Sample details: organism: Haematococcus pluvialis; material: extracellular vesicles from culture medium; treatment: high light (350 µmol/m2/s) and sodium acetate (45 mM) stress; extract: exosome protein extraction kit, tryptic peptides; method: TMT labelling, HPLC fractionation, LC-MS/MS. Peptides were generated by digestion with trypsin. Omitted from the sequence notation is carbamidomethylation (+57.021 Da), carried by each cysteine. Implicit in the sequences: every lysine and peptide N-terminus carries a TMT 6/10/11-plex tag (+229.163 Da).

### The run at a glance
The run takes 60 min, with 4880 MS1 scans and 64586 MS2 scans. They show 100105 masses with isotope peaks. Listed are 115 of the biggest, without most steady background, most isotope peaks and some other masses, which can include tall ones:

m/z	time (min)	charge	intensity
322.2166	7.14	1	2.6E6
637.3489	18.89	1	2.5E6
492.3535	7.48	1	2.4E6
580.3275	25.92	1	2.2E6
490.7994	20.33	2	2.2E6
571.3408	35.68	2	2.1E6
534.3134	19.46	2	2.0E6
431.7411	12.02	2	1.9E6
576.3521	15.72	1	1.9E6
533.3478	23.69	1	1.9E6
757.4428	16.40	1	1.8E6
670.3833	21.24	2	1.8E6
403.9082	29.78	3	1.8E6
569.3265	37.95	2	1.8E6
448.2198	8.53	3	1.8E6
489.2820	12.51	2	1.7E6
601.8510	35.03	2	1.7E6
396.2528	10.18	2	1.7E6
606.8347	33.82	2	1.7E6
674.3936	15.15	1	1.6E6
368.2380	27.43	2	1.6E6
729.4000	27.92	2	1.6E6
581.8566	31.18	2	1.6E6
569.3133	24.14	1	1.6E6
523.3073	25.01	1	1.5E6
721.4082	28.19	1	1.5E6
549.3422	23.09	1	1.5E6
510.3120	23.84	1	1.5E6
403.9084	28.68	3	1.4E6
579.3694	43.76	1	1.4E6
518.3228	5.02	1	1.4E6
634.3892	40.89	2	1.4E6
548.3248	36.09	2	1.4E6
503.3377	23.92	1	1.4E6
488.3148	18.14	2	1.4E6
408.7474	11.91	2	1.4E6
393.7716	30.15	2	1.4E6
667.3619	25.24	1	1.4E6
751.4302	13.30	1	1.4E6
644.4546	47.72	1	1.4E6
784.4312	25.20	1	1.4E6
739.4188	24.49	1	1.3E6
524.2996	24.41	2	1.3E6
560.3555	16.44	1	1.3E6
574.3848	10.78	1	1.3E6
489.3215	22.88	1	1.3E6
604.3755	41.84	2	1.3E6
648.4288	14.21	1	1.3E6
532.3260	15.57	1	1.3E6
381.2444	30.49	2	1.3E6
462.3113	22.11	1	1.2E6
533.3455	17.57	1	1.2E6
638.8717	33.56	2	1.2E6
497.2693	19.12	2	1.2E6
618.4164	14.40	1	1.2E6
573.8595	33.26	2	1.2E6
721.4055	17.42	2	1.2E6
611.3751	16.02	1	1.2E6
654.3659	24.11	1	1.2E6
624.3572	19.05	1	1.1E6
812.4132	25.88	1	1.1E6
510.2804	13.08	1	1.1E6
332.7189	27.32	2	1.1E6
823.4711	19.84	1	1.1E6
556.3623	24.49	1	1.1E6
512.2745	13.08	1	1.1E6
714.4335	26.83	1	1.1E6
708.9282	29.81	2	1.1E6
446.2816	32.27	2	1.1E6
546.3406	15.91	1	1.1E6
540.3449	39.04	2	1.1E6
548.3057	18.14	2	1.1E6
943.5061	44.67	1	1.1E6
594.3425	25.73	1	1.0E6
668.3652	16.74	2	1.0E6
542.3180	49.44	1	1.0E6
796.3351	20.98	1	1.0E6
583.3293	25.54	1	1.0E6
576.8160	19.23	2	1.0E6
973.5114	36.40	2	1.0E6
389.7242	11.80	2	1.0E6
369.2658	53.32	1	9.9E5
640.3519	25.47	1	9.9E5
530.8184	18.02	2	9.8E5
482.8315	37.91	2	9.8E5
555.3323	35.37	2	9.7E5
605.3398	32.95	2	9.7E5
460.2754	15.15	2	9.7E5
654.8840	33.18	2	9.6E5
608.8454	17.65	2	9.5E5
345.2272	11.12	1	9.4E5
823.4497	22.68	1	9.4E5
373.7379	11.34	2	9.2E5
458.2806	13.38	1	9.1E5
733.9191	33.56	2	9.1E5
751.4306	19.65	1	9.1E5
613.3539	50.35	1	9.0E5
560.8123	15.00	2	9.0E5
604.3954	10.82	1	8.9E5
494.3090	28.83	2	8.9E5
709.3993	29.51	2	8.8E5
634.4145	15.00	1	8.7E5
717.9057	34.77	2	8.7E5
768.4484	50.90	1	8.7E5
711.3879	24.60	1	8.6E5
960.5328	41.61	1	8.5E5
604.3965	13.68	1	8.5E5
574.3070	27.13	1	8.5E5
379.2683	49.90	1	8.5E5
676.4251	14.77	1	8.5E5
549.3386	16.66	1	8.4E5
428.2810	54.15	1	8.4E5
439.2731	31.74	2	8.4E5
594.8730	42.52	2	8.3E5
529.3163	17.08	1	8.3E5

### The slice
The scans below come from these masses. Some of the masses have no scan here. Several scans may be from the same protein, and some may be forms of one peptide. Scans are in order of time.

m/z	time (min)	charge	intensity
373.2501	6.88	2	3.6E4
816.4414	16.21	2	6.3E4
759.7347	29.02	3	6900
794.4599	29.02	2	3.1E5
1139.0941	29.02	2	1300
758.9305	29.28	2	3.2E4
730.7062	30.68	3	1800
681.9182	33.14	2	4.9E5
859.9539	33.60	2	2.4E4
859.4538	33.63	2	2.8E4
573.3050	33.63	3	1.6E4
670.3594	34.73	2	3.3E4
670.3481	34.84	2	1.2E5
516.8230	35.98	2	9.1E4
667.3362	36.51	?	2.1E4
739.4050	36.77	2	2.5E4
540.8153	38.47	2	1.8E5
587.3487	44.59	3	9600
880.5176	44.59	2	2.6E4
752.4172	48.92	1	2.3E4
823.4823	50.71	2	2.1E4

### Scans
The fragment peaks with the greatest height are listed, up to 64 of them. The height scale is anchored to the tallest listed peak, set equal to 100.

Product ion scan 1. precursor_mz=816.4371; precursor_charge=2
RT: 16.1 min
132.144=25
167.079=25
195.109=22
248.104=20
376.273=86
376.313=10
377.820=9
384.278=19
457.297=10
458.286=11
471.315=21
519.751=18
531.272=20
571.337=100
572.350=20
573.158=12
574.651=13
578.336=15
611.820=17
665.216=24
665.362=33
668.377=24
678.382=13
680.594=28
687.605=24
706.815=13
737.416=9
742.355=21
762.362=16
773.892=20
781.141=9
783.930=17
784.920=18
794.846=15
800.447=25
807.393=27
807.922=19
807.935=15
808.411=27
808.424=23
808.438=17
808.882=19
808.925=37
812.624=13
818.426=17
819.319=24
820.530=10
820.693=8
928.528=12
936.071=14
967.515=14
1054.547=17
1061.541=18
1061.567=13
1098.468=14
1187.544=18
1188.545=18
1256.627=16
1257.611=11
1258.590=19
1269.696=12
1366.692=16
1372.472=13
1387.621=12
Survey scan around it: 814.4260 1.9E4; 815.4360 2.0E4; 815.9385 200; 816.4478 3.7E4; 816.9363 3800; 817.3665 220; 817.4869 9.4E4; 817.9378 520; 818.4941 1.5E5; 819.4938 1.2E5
Fragment ions:
y1 376.273
y3 578.336
y4 665.362
y8 1061.541
y8^2 531.272
b3 457.297
b4 571.337
b8 967.515
b9 1054.547
b11 1256.627
prec-17^2 807.922
prec-17^2+i 808.424
prec-17^2+2i 808.925
Top hit: GVANPNNASSDK [0.90]
From: Glycosyl hydrolase family 32 C-terminal domain-containing protein (HaLaN_15667, A0A699ZIA9, Haematococcus lacustris)

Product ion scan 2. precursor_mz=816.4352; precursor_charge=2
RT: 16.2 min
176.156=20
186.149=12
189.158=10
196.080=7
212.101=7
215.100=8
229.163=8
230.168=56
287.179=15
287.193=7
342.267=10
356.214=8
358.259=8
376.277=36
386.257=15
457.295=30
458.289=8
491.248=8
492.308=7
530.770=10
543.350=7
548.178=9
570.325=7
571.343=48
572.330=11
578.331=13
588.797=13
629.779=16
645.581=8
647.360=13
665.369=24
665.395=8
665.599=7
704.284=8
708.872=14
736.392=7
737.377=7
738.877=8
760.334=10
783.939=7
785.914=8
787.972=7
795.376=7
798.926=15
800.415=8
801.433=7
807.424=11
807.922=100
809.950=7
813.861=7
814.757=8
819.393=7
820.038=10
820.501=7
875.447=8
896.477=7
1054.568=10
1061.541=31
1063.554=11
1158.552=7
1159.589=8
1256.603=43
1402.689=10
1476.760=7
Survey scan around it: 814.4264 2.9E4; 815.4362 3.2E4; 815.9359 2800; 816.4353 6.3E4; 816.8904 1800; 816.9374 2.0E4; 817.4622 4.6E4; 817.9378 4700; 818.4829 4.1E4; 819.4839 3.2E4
Same precursor as scan 1 and at about the same time. Recurring here: scan 1's b3, b4, b9, b11, y1, y3, y4 and y8.
Fragment ions:
y1 376.277
y3 578.331
y4 665.369
y5 736.392
y8 1061.541
b1 287.193
b2 386.257
b3 457.295
b4 571.343
b7 896.477
b9 1054.568
b11 1256.603
y4-18 647.360
y9-17 1158.552
a2 358.259
prec-18^2 807.424
prec-17^2 807.922
int(NP) 212.101
intact tag 230.168
Top hit: GVANPNNASSDK [0.99]
From: Glycosyl hydrolase family 32 C-terminal domain-containing protein (HaLaN_15667, A0A699ZIA9, Haematococcus lacustris)

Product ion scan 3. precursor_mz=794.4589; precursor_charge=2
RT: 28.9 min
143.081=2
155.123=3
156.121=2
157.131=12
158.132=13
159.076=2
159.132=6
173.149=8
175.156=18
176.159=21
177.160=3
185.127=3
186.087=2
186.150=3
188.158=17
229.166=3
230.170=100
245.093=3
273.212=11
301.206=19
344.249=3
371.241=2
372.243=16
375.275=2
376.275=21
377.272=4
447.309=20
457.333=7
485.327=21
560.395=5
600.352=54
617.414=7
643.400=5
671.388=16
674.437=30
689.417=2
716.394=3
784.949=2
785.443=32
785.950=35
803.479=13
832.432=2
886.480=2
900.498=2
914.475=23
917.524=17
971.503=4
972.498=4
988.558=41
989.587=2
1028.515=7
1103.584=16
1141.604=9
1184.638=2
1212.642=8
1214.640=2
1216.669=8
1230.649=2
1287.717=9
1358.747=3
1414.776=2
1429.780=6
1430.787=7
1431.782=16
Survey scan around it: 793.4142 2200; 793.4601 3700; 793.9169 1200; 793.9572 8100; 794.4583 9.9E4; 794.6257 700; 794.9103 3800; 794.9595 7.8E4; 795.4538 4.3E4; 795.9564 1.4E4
Fragment ions:
y1 376.275
y2 447.309
y3 560.395
y4 617.414
y5 674.437
y6 803.479
y7 917.524
y8 988.558
y9 1103.584
y10 1216.669
y11 1287.717
b1 301.206
b2 372.243
b3 485.327
b4 600.352
b5 671.388
b7 914.475
b8 971.503
b9 1028.515
b10 1141.604
b11 1212.642
y7-17 900.498
a1 273.212
a2 344.249
a3 457.333
a5 643.400
a7 886.480
a11 1184.638
prec-17^2 785.950
int(AI-28) 157.131
int(AI) 185.127
int(AN) 186.087
intact tag 230.170
b8+i 972.498
Top hit: AAIDANEGGLAK [0.99]
From: Aamy domain-containing protein (HaLaN_03738, A0A699YPS5, Haematococcus lacustris)

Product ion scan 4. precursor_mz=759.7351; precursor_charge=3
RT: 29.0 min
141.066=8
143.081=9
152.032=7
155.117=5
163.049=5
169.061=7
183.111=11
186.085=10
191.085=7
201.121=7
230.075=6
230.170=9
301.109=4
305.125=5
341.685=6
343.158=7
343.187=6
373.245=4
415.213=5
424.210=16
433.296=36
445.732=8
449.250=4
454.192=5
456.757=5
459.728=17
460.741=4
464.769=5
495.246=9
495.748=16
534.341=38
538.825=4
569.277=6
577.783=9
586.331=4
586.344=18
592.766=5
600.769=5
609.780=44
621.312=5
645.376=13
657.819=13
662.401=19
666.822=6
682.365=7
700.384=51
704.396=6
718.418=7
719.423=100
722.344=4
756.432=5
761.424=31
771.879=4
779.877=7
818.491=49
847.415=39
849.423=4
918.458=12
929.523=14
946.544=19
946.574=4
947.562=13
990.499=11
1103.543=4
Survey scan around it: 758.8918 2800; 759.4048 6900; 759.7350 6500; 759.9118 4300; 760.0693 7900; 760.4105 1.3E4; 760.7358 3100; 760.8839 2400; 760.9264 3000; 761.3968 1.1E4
Fragment ions:
y2 433.296
y3 534.341
y4 662.401
y5 719.423
y6 818.491
y7 946.544
b4 586.344
b6 700.384
b7 847.415
b8 918.458
b10 1103.543
y4-17 645.376
y7-17 929.523
y7-18^2 464.769
b6-18 682.365
int(AA) 143.081
int(AN) 186.085
int(ND) 230.075
int(NDL) 343.158
intact tag 230.170
Top hit: AAVDGGM[+15.9949]AANDLQVGQTGK [0.99]
From: ETF domain-containing protein (HaLaN_22967, A0A6A0A0S2, Haematococcus lacustris)

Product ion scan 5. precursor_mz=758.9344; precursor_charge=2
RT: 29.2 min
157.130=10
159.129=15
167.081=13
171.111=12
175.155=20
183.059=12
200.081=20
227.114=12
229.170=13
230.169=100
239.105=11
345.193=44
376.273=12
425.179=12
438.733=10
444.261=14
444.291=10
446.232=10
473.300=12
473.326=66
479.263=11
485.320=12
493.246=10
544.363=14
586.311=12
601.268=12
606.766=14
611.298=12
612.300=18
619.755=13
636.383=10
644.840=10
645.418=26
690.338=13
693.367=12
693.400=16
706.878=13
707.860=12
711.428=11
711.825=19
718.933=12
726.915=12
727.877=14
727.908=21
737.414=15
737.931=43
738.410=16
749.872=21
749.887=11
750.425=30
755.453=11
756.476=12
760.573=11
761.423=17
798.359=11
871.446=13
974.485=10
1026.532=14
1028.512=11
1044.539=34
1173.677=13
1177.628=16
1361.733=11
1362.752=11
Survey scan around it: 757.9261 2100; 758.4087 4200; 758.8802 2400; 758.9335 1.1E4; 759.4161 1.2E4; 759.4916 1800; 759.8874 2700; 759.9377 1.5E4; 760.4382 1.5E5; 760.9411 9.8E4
Fragment ions:
y1 376.273
y2 473.326
y3 544.363
y4 645.418
b1 345.193
b8 1044.539
b8-18 1026.532
prec-17^2 750.425
intact tag 230.169
Top hit: DPTSELTAPK [0.99]
From: Glycosyl hydrolase family 32 C-terminal domain-containing protein (HaLaN_15667, A0A699ZIA9, Haematococcus lacustris)

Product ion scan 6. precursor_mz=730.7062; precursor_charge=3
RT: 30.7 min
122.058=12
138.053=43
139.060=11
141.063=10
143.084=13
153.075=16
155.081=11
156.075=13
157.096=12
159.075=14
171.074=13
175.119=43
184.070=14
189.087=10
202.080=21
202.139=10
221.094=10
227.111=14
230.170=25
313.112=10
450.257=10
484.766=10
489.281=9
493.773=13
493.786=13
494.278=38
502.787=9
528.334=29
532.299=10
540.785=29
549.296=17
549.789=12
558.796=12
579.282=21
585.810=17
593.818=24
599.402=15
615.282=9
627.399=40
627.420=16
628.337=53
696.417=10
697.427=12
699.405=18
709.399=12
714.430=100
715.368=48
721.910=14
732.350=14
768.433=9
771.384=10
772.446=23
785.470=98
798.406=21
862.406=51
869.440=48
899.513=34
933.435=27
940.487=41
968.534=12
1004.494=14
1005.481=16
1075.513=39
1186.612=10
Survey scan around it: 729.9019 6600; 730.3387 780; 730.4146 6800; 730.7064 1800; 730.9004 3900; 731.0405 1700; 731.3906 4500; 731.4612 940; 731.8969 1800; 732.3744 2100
Fragment ions:
y1 175.119
y5 628.337
y6 715.368
y7 862.406
y8 933.435
y9 1004.494
y10 1075.513
b3 528.334
b4 627.399
b5 714.430
b6 785.470
b7 899.513
b10 1186.612
y7-64 798.406
y8-64 869.440
b5-18 696.417
b6-17 768.433
b8-18 968.534
a4 599.402
int(SA) 159.075
int(NS-18) 184.070
int(NS) 202.080
intact tag 230.170
Top hit: LANVSANSEAAAM[+15.9949]SPDQLR [0.99]
From: SEC7 domain-containing protein (HaLaN_02630, A0A699YIQ6, Haematococcus lacustris)

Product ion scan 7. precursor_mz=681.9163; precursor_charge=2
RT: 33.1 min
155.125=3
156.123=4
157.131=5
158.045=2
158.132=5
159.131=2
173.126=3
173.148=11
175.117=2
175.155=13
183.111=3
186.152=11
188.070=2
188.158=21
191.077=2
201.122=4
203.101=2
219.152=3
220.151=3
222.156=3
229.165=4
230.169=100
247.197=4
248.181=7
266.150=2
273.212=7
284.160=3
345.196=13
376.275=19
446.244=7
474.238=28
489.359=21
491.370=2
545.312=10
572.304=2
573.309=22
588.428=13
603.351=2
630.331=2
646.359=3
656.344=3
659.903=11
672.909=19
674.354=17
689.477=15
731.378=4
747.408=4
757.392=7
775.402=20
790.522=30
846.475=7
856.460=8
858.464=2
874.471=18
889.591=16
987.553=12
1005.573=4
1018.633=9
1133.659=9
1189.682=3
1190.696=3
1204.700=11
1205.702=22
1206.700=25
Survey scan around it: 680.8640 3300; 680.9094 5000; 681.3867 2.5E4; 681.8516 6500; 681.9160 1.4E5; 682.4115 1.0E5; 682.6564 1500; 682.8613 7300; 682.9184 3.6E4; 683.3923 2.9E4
Fragment ions:
y1 376.275
y2 489.359
y3 588.428
y4 689.477
y5 790.522
y6 889.591
y7 1018.633
b1 345.196
b2 474.238
b3 573.309
b4 674.354
b5 775.402
b6 874.471
b7 987.553
b4-18 656.344
b5-18 757.392
b6-18 856.460
a2 446.244
a3 545.312
a4 646.359
a5 747.408
a6 846.475
prec-18^2 672.909
int(VT-28) 173.126
int(VT-18) 183.111
int(VT) 201.122
int(TT) 203.101
intact tag 230.169
Top hit: DEVTTVLK [0.99]
From: LCIB_C_CA domain-containing protein (HaLaN_17001, A0A699ZCW7, Haematococcus lacustris)

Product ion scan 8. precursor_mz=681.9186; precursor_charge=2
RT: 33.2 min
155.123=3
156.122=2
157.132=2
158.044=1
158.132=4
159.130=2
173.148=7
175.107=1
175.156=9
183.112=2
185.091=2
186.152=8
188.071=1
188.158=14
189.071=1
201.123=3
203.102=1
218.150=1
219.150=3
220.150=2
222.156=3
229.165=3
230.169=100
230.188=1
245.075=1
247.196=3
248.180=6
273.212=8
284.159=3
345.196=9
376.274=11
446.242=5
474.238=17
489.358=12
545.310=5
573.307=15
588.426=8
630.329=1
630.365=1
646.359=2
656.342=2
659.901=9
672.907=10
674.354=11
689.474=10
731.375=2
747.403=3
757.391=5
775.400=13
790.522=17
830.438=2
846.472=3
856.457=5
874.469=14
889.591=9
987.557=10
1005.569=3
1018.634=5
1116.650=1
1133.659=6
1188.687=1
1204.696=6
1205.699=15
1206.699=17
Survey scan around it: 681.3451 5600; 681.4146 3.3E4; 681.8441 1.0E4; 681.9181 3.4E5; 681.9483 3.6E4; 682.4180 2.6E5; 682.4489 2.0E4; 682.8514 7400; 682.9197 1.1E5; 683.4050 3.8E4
Same precursor as scan 7 and at about the same time. Shared peaks include scan 7's b7, y1, y2, y3, y4, y5, y6 and y7.
Fragment ions:
y1 376.274
y2 489.358
y3 588.426
y4 689.474
y5 790.522
y6 889.591
y7 1018.634
b1 345.196
b2 474.238
b3 573.307
b4 674.354
b5 775.400
b6 874.469
b7 987.557
b4-18 656.342
b5-18 757.391
b6-18 856.457
a2 446.242
a3 545.310
a4 646.359
a5 747.403
a6 846.472
prec-18^2 672.907
int(TT-28) 175.107
int(VT-18) 183.112
int(TT-18) 185.091
int(VT) 201.123
int(TT) 203.102
intact tag 230.169
Top hit: DEVTTVLK [0.99]
From: LCIB_C_CA domain-containing protein (HaLaN_17001, A0A699ZCW7, Haematococcus lacustris)

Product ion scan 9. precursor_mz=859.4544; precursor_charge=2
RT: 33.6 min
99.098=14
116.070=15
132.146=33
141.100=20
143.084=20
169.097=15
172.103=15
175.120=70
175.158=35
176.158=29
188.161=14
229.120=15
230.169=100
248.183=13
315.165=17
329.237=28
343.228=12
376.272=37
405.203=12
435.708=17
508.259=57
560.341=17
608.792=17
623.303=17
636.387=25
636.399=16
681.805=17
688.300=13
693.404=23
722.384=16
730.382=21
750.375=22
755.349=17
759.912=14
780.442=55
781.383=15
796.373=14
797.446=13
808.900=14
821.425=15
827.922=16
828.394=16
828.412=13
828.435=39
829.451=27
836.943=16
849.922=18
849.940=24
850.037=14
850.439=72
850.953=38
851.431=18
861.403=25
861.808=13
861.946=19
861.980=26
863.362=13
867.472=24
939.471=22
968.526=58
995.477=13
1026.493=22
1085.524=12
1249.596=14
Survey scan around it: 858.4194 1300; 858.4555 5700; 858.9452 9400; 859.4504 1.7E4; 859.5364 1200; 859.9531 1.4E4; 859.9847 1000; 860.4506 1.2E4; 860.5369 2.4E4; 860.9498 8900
Fragment ions:
y1 376.272
y3 636.387
y4 693.404
y5 780.442
y6 867.472
y7 968.526
b2 508.259
b4 750.375
b5 851.431
a4 722.384
prec-18^2 850.439
intact tag 230.169
Top hit: YDLETSSGPYK [0.99]
From: Glycosyl hydrolase family 32 C-terminal domain-containing protein (HaLaN_15667, A0A699ZIA9, Haematococcus lacustris)

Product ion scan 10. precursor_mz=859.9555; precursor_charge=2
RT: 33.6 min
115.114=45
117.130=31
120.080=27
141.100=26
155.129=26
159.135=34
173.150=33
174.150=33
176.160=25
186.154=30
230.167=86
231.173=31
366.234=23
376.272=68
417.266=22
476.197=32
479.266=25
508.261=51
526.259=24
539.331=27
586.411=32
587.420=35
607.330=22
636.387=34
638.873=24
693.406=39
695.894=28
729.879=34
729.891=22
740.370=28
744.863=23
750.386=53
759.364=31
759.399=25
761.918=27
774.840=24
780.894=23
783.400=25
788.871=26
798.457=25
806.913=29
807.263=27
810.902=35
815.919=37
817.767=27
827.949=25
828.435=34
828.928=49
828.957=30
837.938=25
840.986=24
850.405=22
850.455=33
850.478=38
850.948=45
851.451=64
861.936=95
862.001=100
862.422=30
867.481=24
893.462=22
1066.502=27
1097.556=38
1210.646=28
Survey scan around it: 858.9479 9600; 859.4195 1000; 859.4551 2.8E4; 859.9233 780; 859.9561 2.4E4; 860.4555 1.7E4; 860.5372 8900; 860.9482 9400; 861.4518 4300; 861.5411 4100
Fragment ions:
y1 376.272
y2 539.331
y3 636.387
y4 693.406
y6 867.481
y8 1097.556
y9 1210.646
b2 508.261
b4 750.386
b5 851.451
prec-18^2 850.455
prec-17^2 850.948
intact tag 230.167
Top hit: YDLETSSGPYK as its M+1 isotope [0.99]
From: Glycosyl hydrolase family 32 C-terminal domain-containing protein (HaLaN_15667, A0A699ZIA9, Haematococcus lacustris)

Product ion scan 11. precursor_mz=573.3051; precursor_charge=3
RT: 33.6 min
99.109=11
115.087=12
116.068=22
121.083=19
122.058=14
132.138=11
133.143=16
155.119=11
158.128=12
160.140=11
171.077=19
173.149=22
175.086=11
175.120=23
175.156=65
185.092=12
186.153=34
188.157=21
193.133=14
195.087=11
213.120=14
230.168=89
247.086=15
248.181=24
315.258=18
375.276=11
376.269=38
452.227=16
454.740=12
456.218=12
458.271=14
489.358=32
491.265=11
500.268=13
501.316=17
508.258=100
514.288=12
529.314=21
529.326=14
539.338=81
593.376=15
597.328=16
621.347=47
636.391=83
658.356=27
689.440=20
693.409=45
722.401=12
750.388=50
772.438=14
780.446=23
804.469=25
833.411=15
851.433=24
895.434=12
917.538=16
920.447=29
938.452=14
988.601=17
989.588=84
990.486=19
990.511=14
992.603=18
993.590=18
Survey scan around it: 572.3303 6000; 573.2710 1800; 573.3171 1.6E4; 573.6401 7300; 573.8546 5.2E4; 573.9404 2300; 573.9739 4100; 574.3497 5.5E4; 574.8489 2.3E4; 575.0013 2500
The same neutral mass as scan 9, in a different charge state and at about the same time. Recurring here: that scan's b2, b4, b5, y1, y3, y4 and y5.
Fragment ions:
y1 376.269
y2 539.338
y3 636.391
y4 693.409
y5 780.446
b2 508.258
b3 621.347
b4 750.388
b5 851.433
b6 938.452
b5-18 833.411
b6-18 920.447
intact tag 230.168
Top hit: YDLETSSGPYK [0.99]
From: Glycosyl hydrolase family 32 C-terminal domain-containing protein (HaLaN_15667, A0A699ZIA9, Haematococcus lacustris)

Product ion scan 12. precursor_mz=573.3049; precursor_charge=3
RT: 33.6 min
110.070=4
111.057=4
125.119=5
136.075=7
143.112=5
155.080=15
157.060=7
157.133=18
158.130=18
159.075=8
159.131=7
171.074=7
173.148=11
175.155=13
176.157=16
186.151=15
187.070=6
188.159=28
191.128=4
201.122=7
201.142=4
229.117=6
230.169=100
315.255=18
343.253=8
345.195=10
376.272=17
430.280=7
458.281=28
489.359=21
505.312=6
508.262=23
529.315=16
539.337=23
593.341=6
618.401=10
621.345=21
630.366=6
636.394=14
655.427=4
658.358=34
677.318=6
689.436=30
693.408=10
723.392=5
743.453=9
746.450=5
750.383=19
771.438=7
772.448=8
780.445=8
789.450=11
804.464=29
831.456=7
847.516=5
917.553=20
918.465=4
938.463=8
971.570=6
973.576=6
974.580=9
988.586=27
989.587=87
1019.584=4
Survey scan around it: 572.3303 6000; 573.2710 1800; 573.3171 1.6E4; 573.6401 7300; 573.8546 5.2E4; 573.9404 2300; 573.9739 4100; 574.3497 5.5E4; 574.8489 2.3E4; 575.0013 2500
Same precursor as scan 11 and at about the same time. Recurring here: that scan's b3, b4, b6, y1, y2, y3, y4 and y5.
Fragment ions:
y1 376.272
y2 539.337
y3 636.394
y4 693.408
y5 780.445
b2 508.262
b3 621.345
b4 750.383
b6 938.463
a3 593.341
imm. Y 136.075
intact tag 230.169
Top hit: YDLETSSGPYK [0.99]
From: Glycosyl hydrolase family 32 C-terminal domain-containing protein (HaLaN_15667, A0A699ZIA9, Haematococcus lacustris)

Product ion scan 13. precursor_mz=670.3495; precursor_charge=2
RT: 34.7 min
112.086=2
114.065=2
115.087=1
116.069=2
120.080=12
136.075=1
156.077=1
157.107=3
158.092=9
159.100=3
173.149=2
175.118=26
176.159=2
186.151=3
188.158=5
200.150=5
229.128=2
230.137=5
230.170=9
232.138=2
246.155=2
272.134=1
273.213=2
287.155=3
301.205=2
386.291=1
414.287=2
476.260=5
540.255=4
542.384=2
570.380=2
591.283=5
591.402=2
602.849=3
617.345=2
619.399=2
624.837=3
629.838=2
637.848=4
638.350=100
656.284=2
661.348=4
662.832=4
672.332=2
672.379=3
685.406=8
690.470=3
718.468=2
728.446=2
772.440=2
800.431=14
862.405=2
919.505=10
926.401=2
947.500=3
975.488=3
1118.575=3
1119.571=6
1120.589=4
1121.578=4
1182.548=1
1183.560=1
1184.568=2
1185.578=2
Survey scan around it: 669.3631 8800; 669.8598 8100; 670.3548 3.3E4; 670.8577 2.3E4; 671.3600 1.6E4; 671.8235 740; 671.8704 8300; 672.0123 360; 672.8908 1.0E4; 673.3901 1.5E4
Fragment ions:
y1 175.118
y2 246.155
y4 540.255
y8 926.401
b1 301.205
b2 414.287
b4 570.380
b5 685.406
b6 800.431
b7 947.500
y1-18 157.107
y1-17 158.092
y2-17 229.128
y4-64 476.260
y5-64 591.283
y8-64 862.405
y9-64 975.488
a1 273.213
a2 386.291
a4 542.384
a6 772.440
a7 919.505
prec-64^2 638.350
prec-18^2 661.348
imm. R-17 112.086
imm. F 120.080
intact tag 230.170
Top hit: ALGVDDFM[+15.9949]AR [0.99]
From: LCIB_C_CA domain-containing protein (HaLaN_17001, A0A699ZCW7, Haematococcus lacustris)

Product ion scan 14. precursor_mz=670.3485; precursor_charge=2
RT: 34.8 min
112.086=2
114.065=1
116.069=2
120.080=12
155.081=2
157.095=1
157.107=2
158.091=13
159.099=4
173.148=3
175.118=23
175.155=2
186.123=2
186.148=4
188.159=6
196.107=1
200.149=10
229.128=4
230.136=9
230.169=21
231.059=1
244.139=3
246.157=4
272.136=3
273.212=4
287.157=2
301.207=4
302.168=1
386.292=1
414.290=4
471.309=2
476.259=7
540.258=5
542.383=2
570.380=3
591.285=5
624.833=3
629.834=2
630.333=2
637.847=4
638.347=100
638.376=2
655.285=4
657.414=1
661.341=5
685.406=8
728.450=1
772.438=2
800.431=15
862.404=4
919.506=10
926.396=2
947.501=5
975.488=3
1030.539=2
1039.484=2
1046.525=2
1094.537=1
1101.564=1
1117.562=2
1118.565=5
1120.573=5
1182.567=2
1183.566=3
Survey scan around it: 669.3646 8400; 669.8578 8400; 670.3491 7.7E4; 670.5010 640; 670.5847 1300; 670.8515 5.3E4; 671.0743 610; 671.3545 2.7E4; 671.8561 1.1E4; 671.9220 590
Same precursor as scan 13 and at about the same time. The peaks in common include that scan's b4, b5, b6, b7, y1, y2, y4 and y8.
Fragment ions:
y1 175.118
y2 246.157
y4 540.258
y5 655.285
y8 926.396
y9 1039.484
b1 301.207
b2 414.290
b3 471.309
b4 570.380
b5 685.406
b6 800.431
b7 947.501
b8 1094.537
y1-18 157.107
y1-17 158.091
y2-17 229.128
y4-64 476.259
y5-64 591.285
y8-64 862.404
y9-64 975.488
b8-64 1030.539
a1 273.212
a2 386.292
a4 542.383
a5 657.414
a6 772.438
a7 919.506
prec-64^2 638.347
prec-18^2 661.341
imm. R-17 112.086
imm. F 120.080
intact tag 230.169
Top hit: ALGVDDFM[+15.9949]AR [0.99]
From: LCIB_C_CA domain-containing protein (HaLaN_17001, A0A699ZCW7, Haematococcus lacustris)

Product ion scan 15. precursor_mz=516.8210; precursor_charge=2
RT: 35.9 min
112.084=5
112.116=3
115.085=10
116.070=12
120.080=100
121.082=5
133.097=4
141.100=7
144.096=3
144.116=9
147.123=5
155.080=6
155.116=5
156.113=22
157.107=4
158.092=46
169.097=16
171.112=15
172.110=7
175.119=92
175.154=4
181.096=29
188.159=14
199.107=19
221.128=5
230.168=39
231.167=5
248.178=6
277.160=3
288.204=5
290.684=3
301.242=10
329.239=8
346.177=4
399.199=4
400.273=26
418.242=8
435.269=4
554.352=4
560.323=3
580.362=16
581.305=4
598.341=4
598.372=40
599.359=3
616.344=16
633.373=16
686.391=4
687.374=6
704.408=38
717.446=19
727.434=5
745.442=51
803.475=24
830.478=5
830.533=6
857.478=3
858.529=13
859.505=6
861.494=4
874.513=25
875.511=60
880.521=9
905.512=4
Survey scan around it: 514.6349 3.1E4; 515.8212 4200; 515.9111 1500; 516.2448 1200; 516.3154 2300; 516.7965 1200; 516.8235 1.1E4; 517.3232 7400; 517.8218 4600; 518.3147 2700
Fragment ions:
y1 175.119
y2 288.204
y3 435.269
y5 633.373
y6 704.408
b1 329.239
b2 400.273
b4 598.372
b5 745.442
b6 858.529
y1-18 157.107
y1-17 158.092
y3-17 418.242
y5-17 616.344
y6-18 686.391
y6-17 687.374
b4-18 580.362
b5-18 727.434
a1 301.242
a5 717.446
a6 830.533
int(AP-28) 141.100
int(AP) 169.097
int(PT-28) 171.112
int(PT-18) 181.096
int(PT) 199.107
int(PTF) 346.177
imm. F 120.080
intact tag 230.168
imm. F+i 121.082
Top hit: VAPTFLR [0.95]
From: Selenoprotein O (HaLaN_04255, A0A699YS90, Haematococcus lacustris)

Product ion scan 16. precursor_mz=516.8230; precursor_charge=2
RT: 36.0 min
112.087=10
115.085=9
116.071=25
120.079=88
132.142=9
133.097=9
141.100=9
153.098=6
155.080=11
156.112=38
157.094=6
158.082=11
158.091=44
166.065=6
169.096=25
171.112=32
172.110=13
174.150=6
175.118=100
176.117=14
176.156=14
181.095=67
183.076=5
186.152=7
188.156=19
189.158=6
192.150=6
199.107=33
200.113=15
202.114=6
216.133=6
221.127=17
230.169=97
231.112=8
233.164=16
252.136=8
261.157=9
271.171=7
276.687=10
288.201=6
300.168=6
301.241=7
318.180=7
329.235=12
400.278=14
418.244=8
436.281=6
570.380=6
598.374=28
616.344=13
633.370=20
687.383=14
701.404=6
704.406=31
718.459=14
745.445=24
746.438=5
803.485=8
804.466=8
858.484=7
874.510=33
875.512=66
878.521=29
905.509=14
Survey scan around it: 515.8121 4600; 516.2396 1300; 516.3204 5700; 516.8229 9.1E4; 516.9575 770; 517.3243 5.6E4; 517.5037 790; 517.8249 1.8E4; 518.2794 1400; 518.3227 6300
The same precursor as scan 15 and at about the same time. The peaks in common include scan 15's b1, b2, b4, b5, y1, y2, y5 and y6.
Fragment ions:
y1 175.118
y2 288.201
y5 633.370
y6 704.406
b1 329.235
b2 400.278
b4 598.374
b5 745.445
y1-17 158.091
y2-17 271.171
y3-17 418.244
y5-17 616.344
y6-17 687.383
a1 301.241
a4 570.380
imm. R-17 112.087
imm. F 120.079
intact tag 230.169
Top hit: VAPTFLR [0.90]
From: Selenoprotein O (HaLaN_04255, A0A699YS90, Haematococcus lacustris)

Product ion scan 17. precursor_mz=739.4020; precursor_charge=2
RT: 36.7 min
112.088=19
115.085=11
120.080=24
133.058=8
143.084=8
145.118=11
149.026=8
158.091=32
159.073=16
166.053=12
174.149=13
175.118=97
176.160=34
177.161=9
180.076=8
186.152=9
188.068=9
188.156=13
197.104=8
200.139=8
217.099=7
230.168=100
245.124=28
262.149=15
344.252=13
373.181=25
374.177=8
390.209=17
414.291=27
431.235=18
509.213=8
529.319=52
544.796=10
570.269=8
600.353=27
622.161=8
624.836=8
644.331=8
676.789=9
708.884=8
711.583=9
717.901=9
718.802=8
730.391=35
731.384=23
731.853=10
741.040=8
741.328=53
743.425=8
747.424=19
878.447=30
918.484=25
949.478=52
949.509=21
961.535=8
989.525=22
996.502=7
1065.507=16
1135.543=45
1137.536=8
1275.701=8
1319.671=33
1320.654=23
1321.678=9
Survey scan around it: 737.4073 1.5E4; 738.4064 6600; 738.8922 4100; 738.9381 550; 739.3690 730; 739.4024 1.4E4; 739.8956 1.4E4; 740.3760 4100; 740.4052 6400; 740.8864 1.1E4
Fragment ions:
y1 175.118
y2 262.149
y4 390.209
y9 731.384
y10 878.447
y11 949.478
y13 1135.543
b2 414.291
b3 529.319
b4 600.353
b5 747.424
b8 918.484
b9 989.525
y1-17 158.091
y2-17 245.124
y4-17 373.181
a9 961.535
prec-18^2 730.391
imm. R-17 112.088
imm. F 120.080
intact tag 230.168
Top hit: LADAFGGGAVGASR [0.99]
From: ETF domain-containing protein (HaLaN_22967, A0A6A0A0S2, Haematococcus lacustris)

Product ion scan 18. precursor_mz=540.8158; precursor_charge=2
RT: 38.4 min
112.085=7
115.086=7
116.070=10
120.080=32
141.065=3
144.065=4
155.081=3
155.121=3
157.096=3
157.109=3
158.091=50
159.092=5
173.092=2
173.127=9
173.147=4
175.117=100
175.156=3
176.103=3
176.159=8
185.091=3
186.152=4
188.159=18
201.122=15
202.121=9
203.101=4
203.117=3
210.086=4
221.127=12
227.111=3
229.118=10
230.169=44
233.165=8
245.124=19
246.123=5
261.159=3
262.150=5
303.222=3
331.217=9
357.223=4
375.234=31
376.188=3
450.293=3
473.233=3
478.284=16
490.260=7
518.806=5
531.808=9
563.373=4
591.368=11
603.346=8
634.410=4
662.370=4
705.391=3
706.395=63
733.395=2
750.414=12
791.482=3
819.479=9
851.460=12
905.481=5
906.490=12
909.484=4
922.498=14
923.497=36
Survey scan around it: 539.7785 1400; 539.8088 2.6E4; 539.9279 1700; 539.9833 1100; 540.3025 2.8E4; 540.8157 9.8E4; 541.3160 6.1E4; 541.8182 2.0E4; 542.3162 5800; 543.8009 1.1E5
Fragment ions:
y1 175.117
y2 262.150
y3 375.234
y4 490.260
y5 603.346
y6 750.414
b1 331.217
b2 478.284
b3 591.368
b4 706.395
b5 819.479
y1-18 157.109
y1-17 158.091
y2-17 245.124
y3-18 357.223
y4-17 473.233
a1 303.222
a2 450.293
a3 563.373
a5 791.482
prec-18^2 531.808
int(LS-28) 173.127
int(LS) 201.122
int(ID) 229.118
int(FI-28) 233.165
int(FI) 261.159
int(FID) 376.188
imm. R-17 112.085
imm. F 120.080
intact tag 230.169
Top hit: TFIDLSR [0.99]
From: LCIB_C_CA domain-containing protein (HaLaN_17001, A0A699ZCW7, Haematococcus lacustris)

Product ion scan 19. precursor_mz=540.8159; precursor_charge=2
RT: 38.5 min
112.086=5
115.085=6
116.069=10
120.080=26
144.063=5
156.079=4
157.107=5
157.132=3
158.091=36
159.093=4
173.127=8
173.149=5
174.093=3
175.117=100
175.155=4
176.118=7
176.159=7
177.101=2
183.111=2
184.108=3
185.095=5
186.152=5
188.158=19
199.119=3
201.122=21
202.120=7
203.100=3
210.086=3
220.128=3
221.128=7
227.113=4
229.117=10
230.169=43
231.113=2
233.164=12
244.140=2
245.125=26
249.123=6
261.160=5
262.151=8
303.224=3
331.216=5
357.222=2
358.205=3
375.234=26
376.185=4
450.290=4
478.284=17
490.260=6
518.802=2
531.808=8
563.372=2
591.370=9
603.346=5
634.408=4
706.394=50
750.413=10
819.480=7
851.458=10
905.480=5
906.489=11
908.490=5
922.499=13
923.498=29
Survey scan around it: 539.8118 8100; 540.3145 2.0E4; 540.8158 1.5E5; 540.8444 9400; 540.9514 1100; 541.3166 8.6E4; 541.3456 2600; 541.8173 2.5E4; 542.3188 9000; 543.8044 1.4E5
The same precursor as scan 18 and at about the same time. Shared peaks include that scan's b4, b5, y1, y2, y3, y4, y5 and y6.
Fragment ions:
y1 175.117
y2 262.151
y3 375.234
y4 490.260
y5 603.346
y6 750.413
b1 331.216
b2 478.284
b3 591.370
b4 706.394
b5 819.480
y1-18 157.107
y1-17 158.091
y2-18 244.140
y2-17 245.125
y3-18 357.222
y3-17 358.205
a1 303.224
a2 450.290
a3 563.372
prec-18^2 531.808
int(LS-28) 173.127
int(LS-18) 183.111
int(LS) 201.122
int(ID) 229.117
int(FI-28) 233.164
int(FI) 261.160
int(FID) 376.185
imm. R-17 112.086
imm. F 120.080
intact tag 230.169
y1-17+i 159.093
Top hit: TFIDLSR [0.99]
From: LCIB_C_CA domain-containing protein (HaLaN_17001, A0A699ZCW7, Haematococcus lacustris)

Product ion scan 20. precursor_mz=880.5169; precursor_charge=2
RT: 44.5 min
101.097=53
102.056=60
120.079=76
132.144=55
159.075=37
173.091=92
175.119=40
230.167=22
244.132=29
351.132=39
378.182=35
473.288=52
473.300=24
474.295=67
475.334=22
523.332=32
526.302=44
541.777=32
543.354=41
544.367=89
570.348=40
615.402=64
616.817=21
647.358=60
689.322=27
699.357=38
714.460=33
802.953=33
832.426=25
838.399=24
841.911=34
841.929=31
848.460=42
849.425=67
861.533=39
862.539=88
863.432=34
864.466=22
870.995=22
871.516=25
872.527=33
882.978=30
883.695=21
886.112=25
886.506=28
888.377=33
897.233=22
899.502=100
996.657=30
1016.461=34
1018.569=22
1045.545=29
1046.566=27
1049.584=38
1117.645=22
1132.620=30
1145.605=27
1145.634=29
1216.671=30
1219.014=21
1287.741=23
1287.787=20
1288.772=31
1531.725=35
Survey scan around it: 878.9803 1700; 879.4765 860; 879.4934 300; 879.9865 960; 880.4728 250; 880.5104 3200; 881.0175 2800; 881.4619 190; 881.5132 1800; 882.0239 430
Fragment ions:
y3 544.367
y4 615.402
y5 714.460
y6 861.533
y10 1287.741
b3 473.288
b4 570.348
b7 899.502
b8 1046.566
b9 1145.634
b10 1216.671
a8 1018.569
a9 1117.645
prec-18^2 871.516
imm. E 102.056
imm. F 120.079
intact tag 230.167
Top hit: SGVPSLEFVAPAK [0.99]
From: LCIB_C_CA domain-containing protein (HaLaN_17001, A0A699ZCW7, Haematococcus lacustris)

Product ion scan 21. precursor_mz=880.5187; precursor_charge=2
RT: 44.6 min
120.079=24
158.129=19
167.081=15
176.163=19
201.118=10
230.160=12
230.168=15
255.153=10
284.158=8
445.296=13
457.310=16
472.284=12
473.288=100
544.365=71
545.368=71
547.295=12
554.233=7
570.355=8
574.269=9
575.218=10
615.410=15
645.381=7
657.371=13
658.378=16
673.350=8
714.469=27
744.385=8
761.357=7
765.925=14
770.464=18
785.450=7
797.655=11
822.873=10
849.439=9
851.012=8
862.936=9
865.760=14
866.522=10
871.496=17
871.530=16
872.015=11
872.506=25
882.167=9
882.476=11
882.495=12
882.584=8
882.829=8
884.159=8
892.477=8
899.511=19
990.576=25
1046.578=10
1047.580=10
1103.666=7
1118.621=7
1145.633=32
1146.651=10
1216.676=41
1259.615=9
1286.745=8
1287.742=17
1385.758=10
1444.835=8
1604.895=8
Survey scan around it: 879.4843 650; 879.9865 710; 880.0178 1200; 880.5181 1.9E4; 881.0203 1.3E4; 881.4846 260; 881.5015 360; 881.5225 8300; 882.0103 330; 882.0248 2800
The same precursor as scan 20 and at about the same time. Shared peaks include that scan's b7, b8, b9, b10, y3, y4, y5 and y10.
Fragment ions:
y3 544.365
y4 615.410
y5 714.469
y7 990.576
y8 1103.666
y10 1287.742
b3 473.288
b4 570.355
b5 657.371
b6 770.464
b7 899.511
b8 1046.578
b9 1145.633
b10 1216.676
a3 445.296
prec-18^2 871.530
prec-17^2 872.015
int(VPS) 284.158
int(PSLEFV) 673.350
imm. F 120.079
intact tag 230.168
b8+i 1047.580
Top hit: SGVPSLEFVAPAK [0.99]
From: LCIB_C_CA domain-containing protein (HaLaN_17001, A0A699ZCW7, Haematococcus lacustris)

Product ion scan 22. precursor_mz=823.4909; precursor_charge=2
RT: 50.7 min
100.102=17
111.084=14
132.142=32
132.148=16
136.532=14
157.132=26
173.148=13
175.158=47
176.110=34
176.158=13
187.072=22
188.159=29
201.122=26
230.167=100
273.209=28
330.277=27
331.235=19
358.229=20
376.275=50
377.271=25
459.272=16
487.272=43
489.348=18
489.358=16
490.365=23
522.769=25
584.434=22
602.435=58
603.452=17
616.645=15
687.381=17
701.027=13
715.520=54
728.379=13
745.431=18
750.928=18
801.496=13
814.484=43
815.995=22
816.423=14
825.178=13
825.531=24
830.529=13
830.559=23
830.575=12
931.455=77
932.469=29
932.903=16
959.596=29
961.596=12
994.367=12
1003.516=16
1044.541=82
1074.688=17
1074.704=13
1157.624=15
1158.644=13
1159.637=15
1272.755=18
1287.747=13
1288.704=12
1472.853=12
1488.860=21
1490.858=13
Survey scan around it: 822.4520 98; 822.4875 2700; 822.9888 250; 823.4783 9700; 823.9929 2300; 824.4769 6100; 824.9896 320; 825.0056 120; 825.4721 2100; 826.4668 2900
Fragment ions:
y1 376.275
y2 489.358
y3 602.435
y4 715.520
y5 830.559
y6 959.596
b2 358.229
b3 487.272
b5 687.381
b6 816.423
b7 931.455
b8 1044.541
b9 1157.624
y3-18 584.434
a1 273.209
a3 459.272
prec-18^2 814.484
Top hit: AGESLEDIILK [0.99]
From: LysM domain-containing protein (HaLaN_08289, A0A699Z001, Haematococcus lacustris)

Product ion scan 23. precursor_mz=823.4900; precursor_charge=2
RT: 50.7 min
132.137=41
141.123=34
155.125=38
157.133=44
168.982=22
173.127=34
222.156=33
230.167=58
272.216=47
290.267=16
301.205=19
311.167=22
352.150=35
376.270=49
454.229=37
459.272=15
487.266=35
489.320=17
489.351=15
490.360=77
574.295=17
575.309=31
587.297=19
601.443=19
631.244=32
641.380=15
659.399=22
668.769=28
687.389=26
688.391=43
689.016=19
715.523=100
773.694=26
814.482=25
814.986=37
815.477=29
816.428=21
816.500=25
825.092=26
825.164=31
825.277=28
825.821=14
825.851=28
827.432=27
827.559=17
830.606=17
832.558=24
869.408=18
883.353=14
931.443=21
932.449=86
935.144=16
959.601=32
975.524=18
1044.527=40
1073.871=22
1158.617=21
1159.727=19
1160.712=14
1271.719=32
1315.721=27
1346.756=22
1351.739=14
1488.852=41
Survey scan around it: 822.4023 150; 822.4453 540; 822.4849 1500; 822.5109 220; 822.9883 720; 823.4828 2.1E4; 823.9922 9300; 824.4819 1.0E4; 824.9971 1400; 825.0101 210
The same precursor as scan 22 and at about the same time. The peaks in common include that scan's b5, b6, b7, b8, y1, y2, y4 and y6.
Fragment ions:
y1 376.270
y2 489.351
y4 715.523
y6 959.601
y8 1159.727
b1 301.205
b3 487.266
b4 574.295
b5 687.389
b6 816.428
b7 931.443
b8 1044.527
y9-17 1271.719
a3 459.272
prec-18^2 814.482
prec-17^2 814.986
intact tag 230.167
Top hit: AGESLEDIILK [0.99]
From: LysM domain-containing protein (HaLaN_08289, A0A699Z001, Haematococcus lacustris)

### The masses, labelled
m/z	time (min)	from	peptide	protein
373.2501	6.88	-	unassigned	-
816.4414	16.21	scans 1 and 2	GVANPNNASSDK	Glycosyl hydrolase family 32 C-terminal domain-containing protein (A0A699ZIA9)
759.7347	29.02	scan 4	AAVDGGM[+15.9949]AANDLQVGQTGK	ETF domain-containing protein (A0A6A0A0S2)
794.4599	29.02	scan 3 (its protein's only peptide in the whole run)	AAIDANEGGLAK	Aamy domain-containing protein (A0A699YPS5) (rests on one peptide)
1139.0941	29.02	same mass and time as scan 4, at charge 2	AAVDGGM[+15.9949]AANDLQVGQTGK	ETF domain-containing protein (A0A6A0A0S2)
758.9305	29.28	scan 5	DPTSELTAPK	Glycosyl hydrolase family 32 C-terminal domain-containing protein (A0A699ZIA9)
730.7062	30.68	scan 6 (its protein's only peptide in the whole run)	LANVSANSEAAAM[+15.9949]SPDQLR	SEC7 domain-containing protein (A0A699YIQ6) (rests on one peptide)
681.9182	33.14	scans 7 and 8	DEVTTVLK	LCIB_C_CA domain-containing protein (A0A699ZCW7)
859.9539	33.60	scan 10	YDLETSSGPYK as its M+1 isotope	Glycosyl hydrolase family 32 C-terminal domain-containing protein (A0A699ZIA9)
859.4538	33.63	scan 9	YDLETSSGPYK	Glycosyl hydrolase family 32 C-terminal domain-containing protein (A0A699ZIA9)
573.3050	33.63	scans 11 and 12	YDLETSSGPYK	Glycosyl hydrolase family 32 C-terminal domain-containing protein (A0A699ZIA9)
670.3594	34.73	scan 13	ALGVDDFM[+15.9949]AR	LCIB_C_CA domain-containing protein (A0A699ZCW7)
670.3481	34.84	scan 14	ALGVDDFM[+15.9949]AR	LCIB_C_CA domain-containing protein (A0A699ZCW7)
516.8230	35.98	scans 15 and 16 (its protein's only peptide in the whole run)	VAPTFLR	Selenoprotein O (A0A699YS90) (rests on one peptide)
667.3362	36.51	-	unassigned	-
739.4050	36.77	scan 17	LADAFGGGAVGASR	ETF domain-containing protein (A0A6A0A0S2)
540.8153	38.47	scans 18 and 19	TFIDLSR	LCIB_C_CA domain-containing protein (A0A699ZCW7)
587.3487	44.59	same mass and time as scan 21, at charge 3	SGVPSLEFVAPAK	LCIB_C_CA domain-containing protein (A0A699ZCW7)
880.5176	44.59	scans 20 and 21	SGVPSLEFVAPAK	LCIB_C_CA domain-containing protein (A0A699ZCW7)
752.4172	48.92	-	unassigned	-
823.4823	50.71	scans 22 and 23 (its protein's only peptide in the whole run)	AGESLEDIILK	LysM domain-containing protein (A0A699Z001) (rests on one peptide)

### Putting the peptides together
- Scans 1, 2, 5, 9, 10, 11 and 12: 3 peptides of Glycosyl hydrolase family 32 C-terminal domain-containing protein (HaLaN_15667, A0A699ZIA9, Haematococcus lacustris). These scans cover residues 24-34, 201-210 and 306-317 of its 376 residues.
- Scans 4 and 17: 2 peptides of ETF domain-containing protein (HaLaN_22967, A0A6A0A0S2, Haematococcus lacustris). These scans cover residues 97-129 of its 200 residues.
- Scans 7, 8, 13, 14, 18, 19, 20 and 21: 4 peptides of LCIB_C_CA domain-containing protein (HaLaN_17001, A0A699ZCW7, Haematococcus lacustris). These scans cover residues 210-219, 243-250, 386-398 and 408-414 of its 501 residues.